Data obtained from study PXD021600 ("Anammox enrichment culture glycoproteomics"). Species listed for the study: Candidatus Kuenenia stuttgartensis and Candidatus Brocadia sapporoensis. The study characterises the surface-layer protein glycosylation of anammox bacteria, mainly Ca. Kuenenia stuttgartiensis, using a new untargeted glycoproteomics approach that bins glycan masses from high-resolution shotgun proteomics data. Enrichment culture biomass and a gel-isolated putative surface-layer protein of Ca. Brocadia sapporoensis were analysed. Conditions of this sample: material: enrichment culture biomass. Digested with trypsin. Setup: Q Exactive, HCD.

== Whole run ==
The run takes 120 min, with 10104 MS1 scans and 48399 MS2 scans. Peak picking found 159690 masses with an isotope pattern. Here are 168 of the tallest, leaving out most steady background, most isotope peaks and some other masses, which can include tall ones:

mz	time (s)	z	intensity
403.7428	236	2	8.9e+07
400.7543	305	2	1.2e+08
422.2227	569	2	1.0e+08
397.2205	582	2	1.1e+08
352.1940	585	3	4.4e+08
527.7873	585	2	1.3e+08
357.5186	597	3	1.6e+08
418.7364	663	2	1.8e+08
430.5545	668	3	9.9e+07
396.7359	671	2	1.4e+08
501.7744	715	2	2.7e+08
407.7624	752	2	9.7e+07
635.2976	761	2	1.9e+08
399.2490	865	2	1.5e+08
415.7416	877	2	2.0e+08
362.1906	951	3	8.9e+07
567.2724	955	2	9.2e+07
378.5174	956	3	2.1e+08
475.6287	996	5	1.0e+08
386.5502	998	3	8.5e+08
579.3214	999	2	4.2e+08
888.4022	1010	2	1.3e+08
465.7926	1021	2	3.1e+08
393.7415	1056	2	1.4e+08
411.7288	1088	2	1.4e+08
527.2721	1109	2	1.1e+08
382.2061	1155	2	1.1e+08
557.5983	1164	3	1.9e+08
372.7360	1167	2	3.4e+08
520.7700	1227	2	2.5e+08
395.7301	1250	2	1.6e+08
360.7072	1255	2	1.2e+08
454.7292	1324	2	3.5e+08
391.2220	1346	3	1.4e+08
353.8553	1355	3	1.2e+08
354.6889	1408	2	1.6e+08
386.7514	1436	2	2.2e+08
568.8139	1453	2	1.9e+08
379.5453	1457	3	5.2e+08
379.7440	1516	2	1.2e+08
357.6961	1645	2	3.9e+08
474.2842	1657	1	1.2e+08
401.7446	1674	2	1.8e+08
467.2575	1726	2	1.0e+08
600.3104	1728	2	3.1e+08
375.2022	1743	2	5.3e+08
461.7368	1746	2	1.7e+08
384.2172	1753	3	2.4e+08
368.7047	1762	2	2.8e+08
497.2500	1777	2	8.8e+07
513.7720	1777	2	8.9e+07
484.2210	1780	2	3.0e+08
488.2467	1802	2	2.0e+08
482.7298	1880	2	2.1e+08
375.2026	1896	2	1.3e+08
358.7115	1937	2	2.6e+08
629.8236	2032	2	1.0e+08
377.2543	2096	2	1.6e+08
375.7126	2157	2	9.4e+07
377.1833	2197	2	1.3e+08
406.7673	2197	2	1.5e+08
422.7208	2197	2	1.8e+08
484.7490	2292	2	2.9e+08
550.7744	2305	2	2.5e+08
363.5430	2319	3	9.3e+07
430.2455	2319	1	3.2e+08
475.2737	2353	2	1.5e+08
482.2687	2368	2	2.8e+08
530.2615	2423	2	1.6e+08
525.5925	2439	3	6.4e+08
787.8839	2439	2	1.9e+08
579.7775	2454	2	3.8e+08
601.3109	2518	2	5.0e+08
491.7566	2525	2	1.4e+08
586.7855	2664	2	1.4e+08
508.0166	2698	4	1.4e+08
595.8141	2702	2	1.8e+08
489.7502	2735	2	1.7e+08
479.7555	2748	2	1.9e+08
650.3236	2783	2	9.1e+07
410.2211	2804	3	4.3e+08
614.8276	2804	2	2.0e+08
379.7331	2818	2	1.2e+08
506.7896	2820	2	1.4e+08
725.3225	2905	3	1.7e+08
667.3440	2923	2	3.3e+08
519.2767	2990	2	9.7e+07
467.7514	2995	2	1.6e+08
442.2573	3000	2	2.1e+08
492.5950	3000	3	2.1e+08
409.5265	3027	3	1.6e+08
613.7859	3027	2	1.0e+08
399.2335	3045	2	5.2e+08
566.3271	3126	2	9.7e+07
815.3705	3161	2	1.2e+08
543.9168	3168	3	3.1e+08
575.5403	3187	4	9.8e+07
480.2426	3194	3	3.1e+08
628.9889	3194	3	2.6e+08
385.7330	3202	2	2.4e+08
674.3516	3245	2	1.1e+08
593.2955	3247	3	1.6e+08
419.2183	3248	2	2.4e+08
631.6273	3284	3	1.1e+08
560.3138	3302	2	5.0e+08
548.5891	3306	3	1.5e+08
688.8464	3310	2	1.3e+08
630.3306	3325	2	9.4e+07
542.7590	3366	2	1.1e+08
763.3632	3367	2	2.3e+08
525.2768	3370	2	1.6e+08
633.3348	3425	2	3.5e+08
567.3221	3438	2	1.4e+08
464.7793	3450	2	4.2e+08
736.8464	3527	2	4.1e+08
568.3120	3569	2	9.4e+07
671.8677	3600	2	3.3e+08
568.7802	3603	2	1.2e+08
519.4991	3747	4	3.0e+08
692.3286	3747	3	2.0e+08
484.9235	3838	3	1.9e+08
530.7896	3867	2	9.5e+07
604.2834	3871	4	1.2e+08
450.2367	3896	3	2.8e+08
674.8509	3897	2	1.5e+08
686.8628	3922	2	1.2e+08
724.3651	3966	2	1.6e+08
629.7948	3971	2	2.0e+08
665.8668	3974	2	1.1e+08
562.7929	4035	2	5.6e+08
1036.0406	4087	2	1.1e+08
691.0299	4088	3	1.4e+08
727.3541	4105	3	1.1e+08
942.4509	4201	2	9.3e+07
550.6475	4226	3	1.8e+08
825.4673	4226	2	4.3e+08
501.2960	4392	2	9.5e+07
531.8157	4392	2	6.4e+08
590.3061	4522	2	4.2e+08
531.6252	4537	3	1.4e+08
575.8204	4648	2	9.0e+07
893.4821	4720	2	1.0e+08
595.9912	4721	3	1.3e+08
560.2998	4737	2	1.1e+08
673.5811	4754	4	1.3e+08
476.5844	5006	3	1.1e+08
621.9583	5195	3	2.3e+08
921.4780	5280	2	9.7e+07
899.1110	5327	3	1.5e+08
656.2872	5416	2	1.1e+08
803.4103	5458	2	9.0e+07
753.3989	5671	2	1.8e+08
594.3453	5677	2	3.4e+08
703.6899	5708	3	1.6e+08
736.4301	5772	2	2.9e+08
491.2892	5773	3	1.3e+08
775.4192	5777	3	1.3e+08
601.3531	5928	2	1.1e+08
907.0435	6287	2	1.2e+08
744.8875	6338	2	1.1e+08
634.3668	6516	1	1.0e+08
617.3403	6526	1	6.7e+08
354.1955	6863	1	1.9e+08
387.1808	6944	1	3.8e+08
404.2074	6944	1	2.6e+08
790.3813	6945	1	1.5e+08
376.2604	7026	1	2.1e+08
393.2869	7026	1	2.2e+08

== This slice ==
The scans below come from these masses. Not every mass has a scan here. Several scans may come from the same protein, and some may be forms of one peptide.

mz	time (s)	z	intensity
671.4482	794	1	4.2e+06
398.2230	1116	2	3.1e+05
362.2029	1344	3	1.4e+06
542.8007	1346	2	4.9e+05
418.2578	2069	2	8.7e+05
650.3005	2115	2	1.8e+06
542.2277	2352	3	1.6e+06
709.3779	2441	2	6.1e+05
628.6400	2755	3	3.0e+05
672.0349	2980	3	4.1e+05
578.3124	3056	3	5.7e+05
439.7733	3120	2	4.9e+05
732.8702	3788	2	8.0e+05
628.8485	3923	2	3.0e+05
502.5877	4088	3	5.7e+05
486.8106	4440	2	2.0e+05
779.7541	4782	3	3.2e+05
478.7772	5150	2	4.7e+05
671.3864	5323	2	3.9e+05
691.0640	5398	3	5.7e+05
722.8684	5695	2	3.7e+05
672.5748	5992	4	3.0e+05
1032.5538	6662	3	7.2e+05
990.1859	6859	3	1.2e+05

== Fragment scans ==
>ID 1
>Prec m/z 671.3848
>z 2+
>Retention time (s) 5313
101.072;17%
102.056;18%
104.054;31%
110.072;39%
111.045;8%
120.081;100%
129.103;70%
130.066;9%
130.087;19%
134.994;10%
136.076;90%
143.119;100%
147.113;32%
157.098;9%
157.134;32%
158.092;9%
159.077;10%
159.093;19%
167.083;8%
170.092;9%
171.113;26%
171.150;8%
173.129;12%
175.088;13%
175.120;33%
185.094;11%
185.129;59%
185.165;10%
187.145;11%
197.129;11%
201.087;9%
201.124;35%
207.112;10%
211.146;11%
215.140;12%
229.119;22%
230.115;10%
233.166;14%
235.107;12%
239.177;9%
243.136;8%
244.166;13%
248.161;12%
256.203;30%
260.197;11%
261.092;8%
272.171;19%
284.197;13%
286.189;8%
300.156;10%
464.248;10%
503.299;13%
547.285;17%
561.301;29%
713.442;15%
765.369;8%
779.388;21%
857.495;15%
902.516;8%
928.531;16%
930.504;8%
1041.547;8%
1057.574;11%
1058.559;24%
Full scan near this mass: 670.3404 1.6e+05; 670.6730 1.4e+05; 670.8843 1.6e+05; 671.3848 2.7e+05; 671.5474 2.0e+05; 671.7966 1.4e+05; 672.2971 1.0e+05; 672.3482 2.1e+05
ID: LAVEAGSPLGWLK via the M+1 peak - high
Peak labels: 147.113 [y1], 260.197 [y2], 503.299 [y4], 713.442 [y6], 857.495 [y8], 928.531 [y9], 1057.574 [y10], 185.129 [b2], 284.197 [b3], 129.103 [y1-H2O], 130.087 [y1-NH3], 157.134 [a2], 256.203 [a3], 300.156 [int AVE], 102.056 [Imm-E], 159.093 [Imm-W]

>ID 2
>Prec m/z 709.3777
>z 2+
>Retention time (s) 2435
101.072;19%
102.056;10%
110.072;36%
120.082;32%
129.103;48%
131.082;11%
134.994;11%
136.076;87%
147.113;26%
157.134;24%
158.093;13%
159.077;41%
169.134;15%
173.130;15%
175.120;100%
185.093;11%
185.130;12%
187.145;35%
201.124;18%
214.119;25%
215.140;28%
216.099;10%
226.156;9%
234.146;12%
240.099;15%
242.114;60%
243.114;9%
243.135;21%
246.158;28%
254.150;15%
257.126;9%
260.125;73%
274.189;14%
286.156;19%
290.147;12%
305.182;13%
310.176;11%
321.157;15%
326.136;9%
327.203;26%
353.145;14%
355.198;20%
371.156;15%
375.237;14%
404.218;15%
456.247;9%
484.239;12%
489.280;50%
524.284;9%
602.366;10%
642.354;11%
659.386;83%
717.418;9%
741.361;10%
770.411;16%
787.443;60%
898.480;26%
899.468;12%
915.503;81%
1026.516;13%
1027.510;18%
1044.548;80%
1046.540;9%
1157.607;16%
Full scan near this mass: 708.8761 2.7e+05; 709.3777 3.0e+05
ID: TGTLEQQGINTVR via the M+1 peak - high
Peak labels: 175.120 [y1], 274.189 [y2], 375.237 [y3], 489.280 [y4], 602.366 [y5], 659.386 [y6], 787.443 [y7], 915.503 [y8], 1044.548 [y9], 159.077 [b2], 260.125 [b3], 158.093 [y1-NH3], 642.354 [y6-NH3], 770.411 [y7-NH3], 898.480 [y8-NH3], 242.114 [b3-H2O], 355.198 [b4-H2O], 484.239 [b5-H2O], 131.082 [a2], 173.130 [int TV-CO], 187.145 [int TL-CO], 201.124 [int TV], 215.140 [int TL], 216.099 [int NT], 243.135 [int LE], 257.126 [int QQ], 101.072 [Imm-Q], 102.056 [Imm-E]

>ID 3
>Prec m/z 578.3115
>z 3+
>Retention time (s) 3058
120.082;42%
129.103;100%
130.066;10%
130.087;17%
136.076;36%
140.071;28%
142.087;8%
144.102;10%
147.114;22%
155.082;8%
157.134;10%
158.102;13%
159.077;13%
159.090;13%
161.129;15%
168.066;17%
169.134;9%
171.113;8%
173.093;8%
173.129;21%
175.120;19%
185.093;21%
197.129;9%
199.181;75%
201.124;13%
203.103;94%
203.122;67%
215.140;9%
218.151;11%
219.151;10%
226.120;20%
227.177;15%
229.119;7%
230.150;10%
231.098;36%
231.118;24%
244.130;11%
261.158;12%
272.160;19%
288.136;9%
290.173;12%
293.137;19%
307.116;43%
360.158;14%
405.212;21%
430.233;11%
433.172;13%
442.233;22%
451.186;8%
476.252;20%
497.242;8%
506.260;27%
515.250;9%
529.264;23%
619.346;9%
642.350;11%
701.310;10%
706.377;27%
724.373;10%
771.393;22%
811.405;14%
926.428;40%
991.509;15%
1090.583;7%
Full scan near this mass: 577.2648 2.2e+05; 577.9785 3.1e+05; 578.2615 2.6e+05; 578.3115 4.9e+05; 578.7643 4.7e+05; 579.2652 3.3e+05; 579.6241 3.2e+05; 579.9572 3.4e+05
ID: LIDGDKVDAVSLTGSNK via the M+1 peak - high
Peak labels: 147.114 [y1], 261.158 [y2], 405.212 [y4], 506.260 [y5], 619.346 [y6], 706.377 [y7], 991.509 [y10], 1090.583 [y11], 227.177 [b2], 642.350 [b6], 129.103 [y1-H2O], 130.087 [y1-NH3], 244.130 [y2-NH3], 430.233 [y9-NH3(2+)], 199.181 [a2], 272.160 [int LTG]

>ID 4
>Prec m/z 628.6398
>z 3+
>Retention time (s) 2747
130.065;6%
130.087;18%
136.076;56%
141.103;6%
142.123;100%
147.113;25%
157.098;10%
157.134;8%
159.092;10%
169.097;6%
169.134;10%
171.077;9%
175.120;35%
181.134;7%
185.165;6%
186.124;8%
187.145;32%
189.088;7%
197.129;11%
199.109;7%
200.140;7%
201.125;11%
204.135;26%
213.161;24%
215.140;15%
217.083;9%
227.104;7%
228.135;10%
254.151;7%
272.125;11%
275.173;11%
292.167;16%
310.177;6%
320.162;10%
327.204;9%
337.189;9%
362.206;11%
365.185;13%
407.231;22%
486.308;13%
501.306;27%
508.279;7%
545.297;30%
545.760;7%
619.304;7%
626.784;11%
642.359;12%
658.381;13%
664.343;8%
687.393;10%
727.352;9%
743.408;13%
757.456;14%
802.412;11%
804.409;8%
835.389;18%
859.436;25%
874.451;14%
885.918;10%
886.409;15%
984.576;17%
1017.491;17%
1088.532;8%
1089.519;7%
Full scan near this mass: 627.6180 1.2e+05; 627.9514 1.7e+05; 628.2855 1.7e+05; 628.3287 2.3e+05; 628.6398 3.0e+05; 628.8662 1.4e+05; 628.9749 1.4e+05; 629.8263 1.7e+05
ID: ITSESEFREVESQSAGK - high
Peak labels: 147.113 [y1], 204.135 [y2], 275.173 [y3], 362.206 [y4], 727.352 [y13(2+)], 835.389 [y15(2+)], 885.918 [y16(2+)], 215.140 [b2], 130.087 [y1-NH3], 186.124 [y2-H2O], 197.129 [b2-H2O], 187.145 [a2]

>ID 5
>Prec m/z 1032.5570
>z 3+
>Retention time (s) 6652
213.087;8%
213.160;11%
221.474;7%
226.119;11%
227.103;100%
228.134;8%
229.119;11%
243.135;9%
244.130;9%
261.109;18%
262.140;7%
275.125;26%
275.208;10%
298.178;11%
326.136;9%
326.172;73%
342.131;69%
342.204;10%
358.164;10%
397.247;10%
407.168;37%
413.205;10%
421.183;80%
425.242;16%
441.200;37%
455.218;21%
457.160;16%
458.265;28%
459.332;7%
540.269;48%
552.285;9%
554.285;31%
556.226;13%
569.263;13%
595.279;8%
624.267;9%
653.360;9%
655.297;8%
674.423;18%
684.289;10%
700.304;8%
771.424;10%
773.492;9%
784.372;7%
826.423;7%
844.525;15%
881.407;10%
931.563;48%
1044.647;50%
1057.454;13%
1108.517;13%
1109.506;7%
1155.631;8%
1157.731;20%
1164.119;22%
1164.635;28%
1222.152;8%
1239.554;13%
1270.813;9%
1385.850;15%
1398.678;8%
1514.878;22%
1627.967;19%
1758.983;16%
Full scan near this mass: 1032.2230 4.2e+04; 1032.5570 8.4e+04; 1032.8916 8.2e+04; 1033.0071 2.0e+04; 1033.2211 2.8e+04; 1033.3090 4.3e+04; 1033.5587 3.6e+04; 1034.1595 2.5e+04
ID: IDPEVVDPEDVQMLEDLILSAVSQALKK via the M+1 peak - fairly high
Peak labels: 275.208 [y2], 459.332 [y4], 674.423 [y6], 773.492 [y7], 844.525 [y8], 931.563 [y9], 1044.647 [y10], 1157.731 [y11], 1270.813 [y12], 1385.850 [y13], 1514.878 [y14], 1627.967 [y15], 229.119 [b2], 326.172 [b3], 455.218 [b4], 554.285 [b5], 653.360 [b6], 1109.506 [b10], 1155.631 [y21-NH3(2+)], 298.178 [a3], 342.131 [int DPE], 342.204 [int DLI], 358.164 [int LED], 425.242 [int PEVV], 441.200 [int DPEV], 457.160 [int DPED], 540.269 [int PEVVD], 569.263 [int PEDVQ], 700.304 [int PEDVQM]

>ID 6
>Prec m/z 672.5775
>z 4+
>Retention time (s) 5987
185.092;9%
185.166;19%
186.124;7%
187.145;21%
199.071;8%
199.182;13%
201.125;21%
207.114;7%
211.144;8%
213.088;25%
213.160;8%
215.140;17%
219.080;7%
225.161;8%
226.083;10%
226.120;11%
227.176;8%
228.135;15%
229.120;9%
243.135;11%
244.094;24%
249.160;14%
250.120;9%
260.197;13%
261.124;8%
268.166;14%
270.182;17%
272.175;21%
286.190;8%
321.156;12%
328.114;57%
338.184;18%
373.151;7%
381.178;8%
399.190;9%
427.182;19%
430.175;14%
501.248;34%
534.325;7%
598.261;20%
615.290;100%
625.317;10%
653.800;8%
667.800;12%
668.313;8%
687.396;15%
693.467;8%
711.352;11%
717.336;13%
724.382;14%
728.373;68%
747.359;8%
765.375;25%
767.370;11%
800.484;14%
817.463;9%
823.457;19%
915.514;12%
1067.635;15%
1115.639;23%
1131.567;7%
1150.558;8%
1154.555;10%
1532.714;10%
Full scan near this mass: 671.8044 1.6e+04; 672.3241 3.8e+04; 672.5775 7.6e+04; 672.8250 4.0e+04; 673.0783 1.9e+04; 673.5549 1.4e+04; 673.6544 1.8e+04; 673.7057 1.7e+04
ID: ENFGFDPDKHFVVPDDVLNYYR via the M+1 peak - fairly high
Peak labels: 338.184 [y2], 501.248 [y3], 615.290 [y4], 728.373 [y5], 1154.555 [y9], 244.094 [b2], 667.800 [b11(2+)], 717.336 [b12(2+)], 1532.714 [b13], 321.156 [y2-NH3], 598.261 [y4-NH3], 711.352 [y5-NH3], 226.083 [b2-H2O], 373.151 [b3-H2O], 430.175 [b4-H2O], 328.114 [int DPD], 427.182 [int VPDD], 625.317 [int PDKHF], 724.382 [int PDKHFV]

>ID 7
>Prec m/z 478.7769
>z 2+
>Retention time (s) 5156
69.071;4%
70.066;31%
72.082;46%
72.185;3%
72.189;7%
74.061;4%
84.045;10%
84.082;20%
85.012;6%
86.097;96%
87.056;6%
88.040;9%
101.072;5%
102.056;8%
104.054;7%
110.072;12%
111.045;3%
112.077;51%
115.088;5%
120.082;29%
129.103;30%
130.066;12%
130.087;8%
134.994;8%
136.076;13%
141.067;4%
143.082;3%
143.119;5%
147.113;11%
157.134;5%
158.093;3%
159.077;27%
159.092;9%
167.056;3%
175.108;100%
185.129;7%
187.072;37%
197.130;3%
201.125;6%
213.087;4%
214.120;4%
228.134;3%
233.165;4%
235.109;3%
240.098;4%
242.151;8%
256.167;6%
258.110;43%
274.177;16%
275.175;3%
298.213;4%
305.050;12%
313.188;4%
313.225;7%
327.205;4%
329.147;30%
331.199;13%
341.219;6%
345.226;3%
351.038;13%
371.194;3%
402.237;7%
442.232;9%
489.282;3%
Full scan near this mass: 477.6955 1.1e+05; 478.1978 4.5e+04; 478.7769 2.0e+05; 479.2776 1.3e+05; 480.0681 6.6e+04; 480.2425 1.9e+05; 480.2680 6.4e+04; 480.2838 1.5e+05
ID: unknown

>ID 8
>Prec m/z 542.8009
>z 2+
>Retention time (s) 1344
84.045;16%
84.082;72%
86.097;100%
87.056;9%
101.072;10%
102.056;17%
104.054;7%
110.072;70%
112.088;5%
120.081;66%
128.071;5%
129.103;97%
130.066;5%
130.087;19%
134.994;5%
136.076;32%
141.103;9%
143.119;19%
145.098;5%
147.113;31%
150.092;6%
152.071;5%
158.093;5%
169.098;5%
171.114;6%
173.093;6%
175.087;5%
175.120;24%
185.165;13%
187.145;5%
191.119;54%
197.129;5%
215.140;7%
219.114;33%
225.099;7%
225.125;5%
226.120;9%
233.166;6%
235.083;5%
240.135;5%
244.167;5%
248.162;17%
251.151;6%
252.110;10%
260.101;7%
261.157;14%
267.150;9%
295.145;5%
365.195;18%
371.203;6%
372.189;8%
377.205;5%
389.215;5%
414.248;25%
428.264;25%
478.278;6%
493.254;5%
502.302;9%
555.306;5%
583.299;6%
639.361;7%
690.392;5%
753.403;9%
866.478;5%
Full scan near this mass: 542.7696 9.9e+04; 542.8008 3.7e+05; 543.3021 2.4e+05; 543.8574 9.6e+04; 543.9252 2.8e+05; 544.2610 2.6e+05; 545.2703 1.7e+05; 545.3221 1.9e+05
ID: AFLNHIQNK - high
Peak labels: 147.113 [y1], 261.157 [y2], 389.215 [y3], 502.302 [y4], 639.361 [y5], 753.403 [y6], 377.205 [y6(2+)], 219.114 [b2], 583.299 [b5], 129.103 [y1-H2O], 130.087 [y1-NH3], 371.203 [y3-H2O], 372.189 [y3-NH3], 191.119 [a2], 555.306 [a5], 251.151 [int HI], 252.110 [int NH], 365.195 [int LNH], 478.278 [int LNHI], 493.254 [int NHIQ], 84.045 [Imm-Q-NH3], 84.082 [Imm-K-NH3], 86.097 [Imm-L/I], 87.056 [Imm-N], 101.072 [Imm-Q], 110.072 [Imm-H], 120.081 [Imm-F]

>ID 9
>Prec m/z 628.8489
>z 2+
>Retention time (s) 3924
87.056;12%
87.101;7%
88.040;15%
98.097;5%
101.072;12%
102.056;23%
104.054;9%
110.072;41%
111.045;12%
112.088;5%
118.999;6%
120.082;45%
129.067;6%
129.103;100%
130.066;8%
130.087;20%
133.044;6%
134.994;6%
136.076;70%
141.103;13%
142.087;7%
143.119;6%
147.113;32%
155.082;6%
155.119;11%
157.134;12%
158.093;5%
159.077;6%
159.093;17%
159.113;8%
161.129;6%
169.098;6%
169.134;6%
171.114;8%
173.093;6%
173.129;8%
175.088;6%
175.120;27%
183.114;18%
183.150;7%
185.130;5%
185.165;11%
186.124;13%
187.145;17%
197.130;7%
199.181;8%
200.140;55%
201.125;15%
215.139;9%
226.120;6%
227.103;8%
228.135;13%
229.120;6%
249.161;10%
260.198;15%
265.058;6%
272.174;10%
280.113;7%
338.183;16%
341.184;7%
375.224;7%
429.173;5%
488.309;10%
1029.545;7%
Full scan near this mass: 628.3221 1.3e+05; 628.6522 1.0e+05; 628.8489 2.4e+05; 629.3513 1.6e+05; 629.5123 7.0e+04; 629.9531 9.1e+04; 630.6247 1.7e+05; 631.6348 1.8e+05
ID: NLGDNAAIIDLK - fairly high
Peak labels: 147.113 [y1], 260.198 [y2], 375.224 [y3], 488.309 [y4], 228.135 [b2], 129.103 [y1-H2O], 130.087 [y1-NH3], 87.056 [a1], 200.140 [a2], 88.040 [Imm-D]

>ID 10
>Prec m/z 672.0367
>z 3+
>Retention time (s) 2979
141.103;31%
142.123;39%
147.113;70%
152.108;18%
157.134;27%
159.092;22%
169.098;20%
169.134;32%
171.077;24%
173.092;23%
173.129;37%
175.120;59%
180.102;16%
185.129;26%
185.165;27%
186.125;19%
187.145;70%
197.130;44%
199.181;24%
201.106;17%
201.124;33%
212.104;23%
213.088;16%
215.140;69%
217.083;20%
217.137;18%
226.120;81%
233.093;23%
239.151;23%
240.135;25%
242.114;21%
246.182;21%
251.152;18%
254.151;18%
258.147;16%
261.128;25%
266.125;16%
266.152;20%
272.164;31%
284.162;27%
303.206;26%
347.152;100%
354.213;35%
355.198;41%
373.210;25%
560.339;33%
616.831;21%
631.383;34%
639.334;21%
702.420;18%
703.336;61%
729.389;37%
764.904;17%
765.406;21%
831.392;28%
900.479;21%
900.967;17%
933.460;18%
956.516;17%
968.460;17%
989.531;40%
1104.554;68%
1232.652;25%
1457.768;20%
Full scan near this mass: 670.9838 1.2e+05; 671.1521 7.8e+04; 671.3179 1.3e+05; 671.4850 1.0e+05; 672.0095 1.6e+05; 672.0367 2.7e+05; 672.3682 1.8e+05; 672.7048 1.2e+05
ID: LTSAIAPQKN(deam)GETAAGSIGVK - high
Peak labels: 147.113 [y1], 246.182 [y2], 303.206 [y3], 152.108 [y3(2+)], 560.339 [y6], 631.383 [y7], 702.420 [y8], 989.531 [y11], 1104.554 [y12], 1232.652 [y13], 616.831 [y13(2+)], 1457.768 [y15], 729.389 [y15(2+)], 764.904 [y16(2+)], 900.479 [y19(2+)], 215.140 [b2], 373.210 [b4], 272.164 [y6-NH3(2+)], 197.130 [b2-H2O], 284.162 [b3-H2O], 355.198 [b4-H2O], 765.406 [b8-NH3], 187.145 [a2], 141.103 [int AP-CO], 157.134 [int AI-CO], 169.098 [int AP], 173.092 [int TA], 173.129 [int SI-CO], 185.129 [int AI], 201.124 [int SI], 226.120 [int PQ], 240.135 [int GSI-H2O], 258.147 [int GSI], 354.213 [int PQK]

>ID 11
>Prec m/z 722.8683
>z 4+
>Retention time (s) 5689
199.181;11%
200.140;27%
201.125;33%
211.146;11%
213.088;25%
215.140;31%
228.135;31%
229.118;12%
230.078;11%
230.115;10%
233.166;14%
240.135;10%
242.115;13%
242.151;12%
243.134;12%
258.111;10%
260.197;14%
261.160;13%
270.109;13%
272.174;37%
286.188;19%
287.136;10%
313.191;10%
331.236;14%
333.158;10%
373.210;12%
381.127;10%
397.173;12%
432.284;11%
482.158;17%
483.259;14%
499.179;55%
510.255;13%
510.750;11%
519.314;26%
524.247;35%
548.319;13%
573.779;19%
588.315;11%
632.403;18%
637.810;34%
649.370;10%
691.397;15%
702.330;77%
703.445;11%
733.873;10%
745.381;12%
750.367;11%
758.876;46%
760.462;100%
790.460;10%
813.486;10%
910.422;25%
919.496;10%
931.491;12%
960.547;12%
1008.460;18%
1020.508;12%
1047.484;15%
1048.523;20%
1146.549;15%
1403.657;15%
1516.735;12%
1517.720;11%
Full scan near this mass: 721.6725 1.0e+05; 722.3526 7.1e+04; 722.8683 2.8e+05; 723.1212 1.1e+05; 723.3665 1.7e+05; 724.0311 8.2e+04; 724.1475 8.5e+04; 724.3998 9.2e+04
ID: RFEAYGWHVQELPDGNDLGALSTAIK via the M+1 peak - medium or RFEAYGWHVQELPDGN(deam)DLGALSTAIK - very low
Peak labels under the best match: 260.197 [y2], 331.236 [y3], 432.284 [y4], 519.314 [y5], 632.403 [y6], 703.445 [y7], 760.462 [y8], 910.422 [b7], 1047.484 [b8], 524.247 [b8(2+)], 1146.549 [b9], 573.779 [b9(2+)], 637.810 [b10(2+)], 1403.657 [b11], 702.330 [b11(2+)], 1516.735 [b12], 758.876 [b12(2+)], 750.367 [b12-NH3(2+)], 200.140 [int VQ-CO], 201.125 [int LS], 211.146 [int LP], 213.088 [int PD], 215.140 [int EL-CO], 228.135 [int VQ], 229.118 [int DL], 230.078 [int ND], 230.115 [int QE-CO], 242.151 [int LGA], 243.134 [int EL], 258.111 [int QE], 270.109 [int PDG], 373.210 [int ALST], 499.179 [int PDGND]

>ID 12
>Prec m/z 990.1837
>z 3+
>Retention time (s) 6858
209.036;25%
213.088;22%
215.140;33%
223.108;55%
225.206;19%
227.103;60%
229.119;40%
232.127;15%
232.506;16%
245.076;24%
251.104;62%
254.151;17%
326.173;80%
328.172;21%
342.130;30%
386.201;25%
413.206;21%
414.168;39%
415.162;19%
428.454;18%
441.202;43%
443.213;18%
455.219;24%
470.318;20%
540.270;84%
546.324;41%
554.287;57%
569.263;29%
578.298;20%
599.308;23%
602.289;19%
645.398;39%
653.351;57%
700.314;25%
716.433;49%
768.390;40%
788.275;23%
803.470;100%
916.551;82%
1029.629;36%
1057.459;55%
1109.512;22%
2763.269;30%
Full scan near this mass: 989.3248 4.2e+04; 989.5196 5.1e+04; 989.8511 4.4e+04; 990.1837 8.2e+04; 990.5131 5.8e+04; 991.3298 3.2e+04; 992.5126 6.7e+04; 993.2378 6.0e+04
ID: IDPEVVDPEDVQMLEDLILSAVSQALK via the M+2 peak - medium or IDPEVVDPEDVQ(deam)MLEDLILSAVSQALK via the M+1 peak - very low
Peak labels under the best match: 546.324 [y5], 645.398 [y6], 716.433 [y7], 803.470 [y8], 916.551 [y9], 1029.629 [y10], 229.119 [b2], 326.173 [b3], 455.219 [b4], 554.287 [b5], 653.351 [b6], 768.390 [b7], 1109.512 [b10], 213.088 [int DP], 227.103 [int PE], 245.076 [int ED], 342.130 [int DPE], 441.202 [int DPEV], 540.270 [int PEVVD], 569.263 [int PEDVQ]

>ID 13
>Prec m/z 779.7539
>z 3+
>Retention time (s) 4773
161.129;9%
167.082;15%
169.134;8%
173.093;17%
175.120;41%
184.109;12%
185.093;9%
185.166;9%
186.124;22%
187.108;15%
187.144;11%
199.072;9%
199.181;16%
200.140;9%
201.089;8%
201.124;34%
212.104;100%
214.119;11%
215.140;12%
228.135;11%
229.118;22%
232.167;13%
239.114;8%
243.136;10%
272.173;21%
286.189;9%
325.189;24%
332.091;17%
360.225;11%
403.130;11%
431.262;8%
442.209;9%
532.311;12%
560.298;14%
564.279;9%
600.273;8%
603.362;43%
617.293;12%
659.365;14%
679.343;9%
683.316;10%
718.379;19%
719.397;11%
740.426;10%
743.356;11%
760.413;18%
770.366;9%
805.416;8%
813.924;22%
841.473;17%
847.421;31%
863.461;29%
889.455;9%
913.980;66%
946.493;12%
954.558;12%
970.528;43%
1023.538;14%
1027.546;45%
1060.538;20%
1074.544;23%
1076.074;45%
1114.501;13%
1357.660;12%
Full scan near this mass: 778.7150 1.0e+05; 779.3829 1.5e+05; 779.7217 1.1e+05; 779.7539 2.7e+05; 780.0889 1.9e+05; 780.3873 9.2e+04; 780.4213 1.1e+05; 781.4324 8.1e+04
ID: SVPNLTVIRPADANETVQAWR - high
Peak labels: 175.120 [y1], 560.298 [y4], 659.365 [y5], 760.413 [y6], 889.455 [y7], 1074.544 [y9], 1357.660 [y12], 813.924 [y14(2+)], 863.461 [y15(2+)], 913.980 [y16(2+)], 970.528 [y17(2+)], 1027.546 [y18(2+)], 1076.074 [y19(2+)], 187.108 [b2], 805.416 [y14-NH3(2+)], 325.189 [int PNL]

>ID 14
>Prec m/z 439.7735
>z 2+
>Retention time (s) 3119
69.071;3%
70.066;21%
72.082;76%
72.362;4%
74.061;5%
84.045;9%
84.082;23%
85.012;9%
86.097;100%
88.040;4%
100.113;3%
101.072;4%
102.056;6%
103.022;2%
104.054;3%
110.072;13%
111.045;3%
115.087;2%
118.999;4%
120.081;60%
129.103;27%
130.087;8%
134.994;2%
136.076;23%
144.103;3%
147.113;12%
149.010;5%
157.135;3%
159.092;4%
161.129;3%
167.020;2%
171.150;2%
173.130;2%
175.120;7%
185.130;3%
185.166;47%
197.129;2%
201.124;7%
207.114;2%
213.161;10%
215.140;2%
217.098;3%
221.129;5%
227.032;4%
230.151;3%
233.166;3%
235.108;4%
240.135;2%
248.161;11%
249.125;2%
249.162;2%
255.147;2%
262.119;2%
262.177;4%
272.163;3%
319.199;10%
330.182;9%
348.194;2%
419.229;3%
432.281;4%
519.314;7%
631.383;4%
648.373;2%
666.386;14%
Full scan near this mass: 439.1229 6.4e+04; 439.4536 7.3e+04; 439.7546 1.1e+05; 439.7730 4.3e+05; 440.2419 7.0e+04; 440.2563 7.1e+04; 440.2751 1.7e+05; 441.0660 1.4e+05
ID: VLFSIATK - high
Peak labels: 147.113 [y1], 248.161 [y2], 319.199 [y3], 432.281 [y4], 519.314 [y5], 666.386 [y6], 213.161 [b2], 631.383 [b6], 129.103 [y1-H2O], 130.087 [y1-NH3], 230.151 [y2-H2O], 648.373 [y6-H2O], 185.166 [a2], 157.135 [int IA-CO], 173.130 [int SI-CO], 185.130 [int IA], 201.124 [int SI], 207.114 [int FS-CO], 217.098 [int FS-H2O], 235.108 [int FS], 272.163 [int SIA], 330.182 [int LFS-H2O], 348.194 [int LFS], 419.229 [int FSIA], 72.082 [Imm-V], 74.061 [Imm-T], 84.082 [Imm-K-NH3], 86.097 [Imm-L/I], 120.081 [Imm-F]

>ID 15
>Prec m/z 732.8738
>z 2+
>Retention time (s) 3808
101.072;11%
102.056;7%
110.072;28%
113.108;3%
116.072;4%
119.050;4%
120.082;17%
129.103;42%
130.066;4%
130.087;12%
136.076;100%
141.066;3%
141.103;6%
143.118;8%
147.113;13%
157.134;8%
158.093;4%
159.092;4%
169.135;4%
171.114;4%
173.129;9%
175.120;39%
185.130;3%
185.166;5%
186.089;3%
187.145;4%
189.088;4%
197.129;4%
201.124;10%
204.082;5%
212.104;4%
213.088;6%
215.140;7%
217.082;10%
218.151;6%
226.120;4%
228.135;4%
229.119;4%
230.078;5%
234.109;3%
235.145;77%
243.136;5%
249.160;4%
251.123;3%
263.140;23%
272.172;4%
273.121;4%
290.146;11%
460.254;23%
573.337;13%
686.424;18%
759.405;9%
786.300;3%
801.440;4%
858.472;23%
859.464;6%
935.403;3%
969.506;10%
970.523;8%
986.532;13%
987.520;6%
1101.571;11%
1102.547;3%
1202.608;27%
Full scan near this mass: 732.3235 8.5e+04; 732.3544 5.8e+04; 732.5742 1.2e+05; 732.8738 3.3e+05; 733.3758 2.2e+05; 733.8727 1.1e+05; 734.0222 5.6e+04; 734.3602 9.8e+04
ID: YVTDQGDIIGIDR - high
Peak labels: 175.120 [y1], 290.146 [y2], 460.254 [y4], 573.337 [y5], 686.424 [y6], 858.472 [y8], 986.532 [y9], 1202.608 [y11], 263.140 [b2], 158.093 [y1-NH3], 273.121 [y2-NH3], 969.506 [y9-NH3], 235.145 [a2], 143.118 [int IG-CO], 171.114 [int IG], 173.129 [int VT-CO], 186.089 [int QG], 189.088 [int TD-CO], 201.124 [int VT], 217.082 [int TD], 229.119 [int DI], 101.072 [Imm-Q], 136.076 [Imm-Y]

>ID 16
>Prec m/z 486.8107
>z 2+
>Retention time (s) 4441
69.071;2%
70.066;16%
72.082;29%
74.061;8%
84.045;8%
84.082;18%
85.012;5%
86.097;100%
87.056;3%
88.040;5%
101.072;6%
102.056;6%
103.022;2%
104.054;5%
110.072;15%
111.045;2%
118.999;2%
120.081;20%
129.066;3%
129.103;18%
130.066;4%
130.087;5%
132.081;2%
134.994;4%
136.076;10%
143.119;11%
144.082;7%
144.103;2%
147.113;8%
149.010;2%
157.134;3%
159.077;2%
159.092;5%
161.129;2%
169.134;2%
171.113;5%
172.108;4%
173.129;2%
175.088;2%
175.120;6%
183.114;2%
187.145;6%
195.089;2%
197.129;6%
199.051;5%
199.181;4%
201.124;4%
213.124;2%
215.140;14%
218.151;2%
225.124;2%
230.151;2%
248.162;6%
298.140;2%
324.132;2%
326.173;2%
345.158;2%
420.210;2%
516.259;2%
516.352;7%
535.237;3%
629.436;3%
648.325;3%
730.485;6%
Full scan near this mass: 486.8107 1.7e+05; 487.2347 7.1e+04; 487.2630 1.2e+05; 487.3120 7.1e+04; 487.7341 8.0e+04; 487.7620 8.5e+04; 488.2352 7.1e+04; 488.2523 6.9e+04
ID: EITLTLLR(me) - very low
Peak labels: 516.352 [y4], 629.436 [y5], 730.485 [y6], 172.108 [y1-NH3], 225.124 [b2-H2O], 326.173 [b3-H2O], 102.056 [a1], 215.140 [a2], 74.061 [Imm-T], 84.045 [Imm-E-H2O], 86.097 [Imm-L/I]

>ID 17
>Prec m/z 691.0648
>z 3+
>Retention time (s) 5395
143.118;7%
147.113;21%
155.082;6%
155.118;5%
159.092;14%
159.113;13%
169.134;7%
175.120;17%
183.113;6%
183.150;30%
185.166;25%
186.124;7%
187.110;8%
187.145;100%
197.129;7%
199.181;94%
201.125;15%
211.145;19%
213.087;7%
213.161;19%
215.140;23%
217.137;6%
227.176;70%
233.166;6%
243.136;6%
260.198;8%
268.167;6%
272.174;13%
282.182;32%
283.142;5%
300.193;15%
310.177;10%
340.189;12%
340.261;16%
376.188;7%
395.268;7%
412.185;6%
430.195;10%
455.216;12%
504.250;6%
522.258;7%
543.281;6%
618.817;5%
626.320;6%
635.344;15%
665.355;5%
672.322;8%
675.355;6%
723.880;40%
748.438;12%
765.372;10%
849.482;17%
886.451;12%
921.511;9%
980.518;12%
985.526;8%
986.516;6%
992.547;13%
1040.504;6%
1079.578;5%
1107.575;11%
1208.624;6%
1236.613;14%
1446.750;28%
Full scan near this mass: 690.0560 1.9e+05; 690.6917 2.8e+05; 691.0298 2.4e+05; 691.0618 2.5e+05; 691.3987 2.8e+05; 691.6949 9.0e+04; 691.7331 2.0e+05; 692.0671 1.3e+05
ID: IILVSVPLEDAGAKEEFLK - high
Peak labels: 147.113 [y1], 260.198 [y2], 665.355 [y5], 921.511 [y8], 992.547 [y9], 1107.575 [y10], 1236.613 [y11], 618.817 [y11(2+)], 675.355 [y12(2+)], 1446.750 [y13], 723.880 [y13(2+)], 227.176 [b2], 340.261 [b3], 199.181 [a2], 282.182 [int LVS-H2O], 300.193 [int LVS], 340.189 [int PLE], 455.216 [int PLED]

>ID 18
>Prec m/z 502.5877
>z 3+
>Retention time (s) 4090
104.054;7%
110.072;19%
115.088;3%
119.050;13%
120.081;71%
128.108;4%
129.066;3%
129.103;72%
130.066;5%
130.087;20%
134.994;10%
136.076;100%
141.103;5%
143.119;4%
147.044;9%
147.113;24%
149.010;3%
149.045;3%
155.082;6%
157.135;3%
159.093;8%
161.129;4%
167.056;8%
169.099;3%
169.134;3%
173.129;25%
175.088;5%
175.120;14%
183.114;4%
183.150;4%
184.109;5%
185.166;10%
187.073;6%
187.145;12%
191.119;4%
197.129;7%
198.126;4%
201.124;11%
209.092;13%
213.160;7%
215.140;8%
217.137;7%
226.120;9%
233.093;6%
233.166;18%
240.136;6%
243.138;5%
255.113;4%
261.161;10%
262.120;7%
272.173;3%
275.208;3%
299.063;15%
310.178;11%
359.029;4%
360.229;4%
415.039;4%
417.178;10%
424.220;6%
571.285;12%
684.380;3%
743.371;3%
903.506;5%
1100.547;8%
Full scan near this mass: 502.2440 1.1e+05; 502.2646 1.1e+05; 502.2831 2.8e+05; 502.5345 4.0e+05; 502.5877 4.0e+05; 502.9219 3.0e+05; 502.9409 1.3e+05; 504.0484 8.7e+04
ID: YNKPGFDIFNYK - high
Peak labels: 147.113 [y1], 310.178 [y2], 424.220 [y3], 571.285 [y4], 684.380 [y5], 1100.547 [y9], 129.103 [y1-H2O], 130.087 [y1-NH3], 417.178 [int PGFD], 120.081 [Imm-F], 136.076 [Imm-Y]

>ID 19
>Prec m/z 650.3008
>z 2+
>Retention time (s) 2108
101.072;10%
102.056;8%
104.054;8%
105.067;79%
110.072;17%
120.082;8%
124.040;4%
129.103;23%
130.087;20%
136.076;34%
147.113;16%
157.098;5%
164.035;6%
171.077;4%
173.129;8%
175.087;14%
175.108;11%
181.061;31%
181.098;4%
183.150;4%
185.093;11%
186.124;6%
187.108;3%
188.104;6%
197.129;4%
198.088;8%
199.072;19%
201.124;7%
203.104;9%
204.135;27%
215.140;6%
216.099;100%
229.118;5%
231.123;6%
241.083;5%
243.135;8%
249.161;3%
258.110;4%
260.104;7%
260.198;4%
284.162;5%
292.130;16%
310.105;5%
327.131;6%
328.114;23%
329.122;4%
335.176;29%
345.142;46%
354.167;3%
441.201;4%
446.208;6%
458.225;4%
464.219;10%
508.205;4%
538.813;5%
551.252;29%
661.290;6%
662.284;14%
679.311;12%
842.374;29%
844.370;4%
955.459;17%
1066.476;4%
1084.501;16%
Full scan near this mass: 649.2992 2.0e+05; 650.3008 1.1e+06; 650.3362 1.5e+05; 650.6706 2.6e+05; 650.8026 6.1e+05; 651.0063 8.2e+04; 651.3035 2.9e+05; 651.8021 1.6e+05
ID: SQELYQSEMGK - high
Peak labels: 147.113 [y1], 204.135 [y2], 335.176 [y3], 464.219 [y4], 551.252 [y5], 679.311 [y6], 842.374 [y7], 955.459 [y8], 1084.501 [y9], 216.099 [b2], 345.142 [b3], 458.225 [b4], 129.103 [y1-H2O], 130.087 [y1-NH3], 186.124 [y2-H2O], 187.108 [y2-NH3], 446.208 [y4-H2O], 662.284 [y6-NH3], 198.088 [b2-H2O], 199.072 [b2-NH3], 327.131 [b3-H2O], 328.114 [b3-NH3], 441.201 [b4-NH3], 188.104 [a2], 215.140 [int EL-CO], 243.135 [int EL], 258.110 [int QE], 292.130 [int YQ], 508.205 [int YQSE], 101.072 [Imm-Q], 102.056 [Imm-E], 104.054 [Imm-M], 136.076 [Imm-Y]

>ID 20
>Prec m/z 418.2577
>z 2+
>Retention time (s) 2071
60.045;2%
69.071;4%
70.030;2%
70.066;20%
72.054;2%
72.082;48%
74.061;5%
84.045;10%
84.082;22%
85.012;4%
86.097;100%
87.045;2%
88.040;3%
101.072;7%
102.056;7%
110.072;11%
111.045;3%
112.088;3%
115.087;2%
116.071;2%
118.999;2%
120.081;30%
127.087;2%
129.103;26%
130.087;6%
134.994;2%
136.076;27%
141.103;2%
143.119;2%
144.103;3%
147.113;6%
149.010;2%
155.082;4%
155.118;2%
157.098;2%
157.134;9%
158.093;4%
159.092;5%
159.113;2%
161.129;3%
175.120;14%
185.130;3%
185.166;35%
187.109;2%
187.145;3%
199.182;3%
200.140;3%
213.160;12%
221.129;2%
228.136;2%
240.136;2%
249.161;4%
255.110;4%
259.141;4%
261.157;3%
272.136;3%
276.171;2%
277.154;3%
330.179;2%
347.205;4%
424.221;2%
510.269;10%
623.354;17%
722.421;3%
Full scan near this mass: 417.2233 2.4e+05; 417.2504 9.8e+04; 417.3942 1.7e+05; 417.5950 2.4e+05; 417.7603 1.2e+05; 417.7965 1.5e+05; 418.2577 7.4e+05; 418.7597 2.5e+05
ID: IVLYATR - low or LVIYATR - low
Peak labels under the best match: 175.120 [y1], 276.171 [y2], 347.205 [y3], 510.269 [y4], 623.354 [y5], 722.421 [y6], 213.160 [b2], 158.093 [y1-NH3], 259.141 [y2-NH3], 330.179 [y3-NH3], 185.166 [a2], 249.161 [int LY-CO], 277.154 [int LY], 72.082 [Imm-V], 74.061 [Imm-T], 86.097 [Imm-L/I], 112.088 [Imm-R-NH3], 136.076 [Imm-Y]

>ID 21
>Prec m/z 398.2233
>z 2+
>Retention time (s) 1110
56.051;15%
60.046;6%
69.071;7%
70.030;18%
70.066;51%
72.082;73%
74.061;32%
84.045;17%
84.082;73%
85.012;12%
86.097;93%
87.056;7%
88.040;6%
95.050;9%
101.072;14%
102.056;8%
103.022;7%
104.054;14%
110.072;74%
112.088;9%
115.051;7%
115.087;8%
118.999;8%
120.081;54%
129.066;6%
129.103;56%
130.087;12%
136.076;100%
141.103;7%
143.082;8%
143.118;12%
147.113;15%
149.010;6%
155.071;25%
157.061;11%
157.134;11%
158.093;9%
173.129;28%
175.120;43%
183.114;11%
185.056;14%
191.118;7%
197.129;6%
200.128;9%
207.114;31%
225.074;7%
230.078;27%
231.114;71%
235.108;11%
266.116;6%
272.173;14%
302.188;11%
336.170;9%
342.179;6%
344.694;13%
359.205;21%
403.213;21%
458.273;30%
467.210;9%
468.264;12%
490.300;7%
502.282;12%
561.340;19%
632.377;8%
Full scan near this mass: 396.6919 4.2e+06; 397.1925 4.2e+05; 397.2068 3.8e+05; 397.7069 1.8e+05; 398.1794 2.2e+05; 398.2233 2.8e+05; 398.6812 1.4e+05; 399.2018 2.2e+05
ID: YAATITR - high
Peak labels: 175.120 [y1], 490.300 [y4], 561.340 [y5], 632.377 [y6], 235.108 [b2], 158.093 [y1-NH3], 207.114 [a2], 74.061 [Imm-T], 86.097 [Imm-L/I], 112.088 [Imm-R-NH3], 136.076 [Imm-Y]

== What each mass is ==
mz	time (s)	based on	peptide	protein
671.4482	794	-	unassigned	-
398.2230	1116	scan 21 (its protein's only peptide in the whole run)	YAATITR	gabD (rests on one peptide)
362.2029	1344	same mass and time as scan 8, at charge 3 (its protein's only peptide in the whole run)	AFLNHIQNK	nnrD (rests on one peptide)
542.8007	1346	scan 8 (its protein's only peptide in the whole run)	AFLNHIQNK	nnrD (rests on one peptide)
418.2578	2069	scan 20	IVLYATR (I or L uncertain)	Membrane-associated zinc metalloprotease (Q1PZ35)
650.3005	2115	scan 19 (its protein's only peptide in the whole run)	SQELYQSEMGK	Nucleoid-associated protein KsCSTR_22120 (Q1Q3B0) (rests on one peptide)
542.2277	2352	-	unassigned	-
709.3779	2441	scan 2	TGTLEQQGINTVR via the M+1 peak	tktA
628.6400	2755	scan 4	ITSESEFREVESQSAGK	Membrane-associated zinc metalloprotease (Q1PZ35)
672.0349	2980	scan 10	LTSAIAPQKN(deam)GETAAGSIGVK	Membrane-associated zinc metalloprotease (Q1PZ35)
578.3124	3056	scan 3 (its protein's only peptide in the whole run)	LIDGDKVDAVSLTGSNK via the M+1 peak	gabD (rests on one peptide)
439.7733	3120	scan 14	VLFSIATK	atzA
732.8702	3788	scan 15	YVTDQGDIIGIDR	tktA
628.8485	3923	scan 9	NLGDNAAIIDLK	atzA
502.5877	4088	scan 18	YNKPGFDIFNYK	tktA
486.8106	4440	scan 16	EITLTLLR(me) (only a guess)	Membrane-associated zinc metalloprotease (Q1PZ35), if the peptide is right
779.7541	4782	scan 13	SVPNLTVIRPADANETVQAWR	tktA
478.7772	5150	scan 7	unassigned	-
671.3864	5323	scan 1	LAVEAGSPLGWLK via the M+1 peak	tktA
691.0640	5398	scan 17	IILVSVPLEDAGAKEEFLK	Membrane-associated zinc metalloprotease (Q1PZ35)
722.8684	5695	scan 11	RFEAYGWHVQELPDGNDLGALSTAIK via the M+1 peak (uncertain)	tktA
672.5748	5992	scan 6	ENFGFDPDKHFVVPDDVLNYYR via the M+1 peak	tktA
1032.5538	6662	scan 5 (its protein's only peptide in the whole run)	IDPEVVDPEDVQMLEDLILSAVSQALKK via the M+1 peak	Nucleoid-associated protein KsCSTR_22120 (Q1Q3B0) (rests on one peptide)
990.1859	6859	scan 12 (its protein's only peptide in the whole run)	IDPEVVDPEDVQMLEDLILSAVSQALK via the M+2 peak (uncertain)	Nucleoid-associated protein KsCSTR_22120 (Q1Q3B0) (rests on one peptide)

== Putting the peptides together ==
- Scans 1, 2, 6, 11, 13, 15 and 18: 7 peptides of Transketolase (tktA, Q1Q778, Kuenenia stuttgartiensis). These scans cover residues 8-20, 145-156, 212-237, 283-304, 490-510 and 616-641 of its 671 residues.
- Scans 3 and 21: 2 peptides of Similar to succinate-semialdehyde dehydrogenase [NADP+] (gabD, Q1Q6T5, Kuenenia stuttgartiensis). These scans cover residues 65-71 and 193-209 of its 455 residues.
- Scans 4, 10, 17 and 20: 4 peptides of Membrane-associated zinc metalloprotease (KsCSTR_09190, Q1PZ35, Kuenenia stuttgartiensis). These scans cover residues 248-264, 356-374, 441-461 and 588-594 of its 603 residues. Scan 16 may belong here too.
- Scans 5, 12 and 19: 3 peptides of Nucleoid-associated protein KsCSTR_22120 (KsCSTR_22120, Q1Q3B0, Kuenenia stuttgartiensis). These scans cover residues 61-99 of its 115 residues.
- Scans 9 and 14: 2 peptides of Uncharacterized protein (atzA, A0A2C9CG37, Kuenenia stuttgartiensis). These scans cover residues 40-51 and 342-349 of its 411 residues.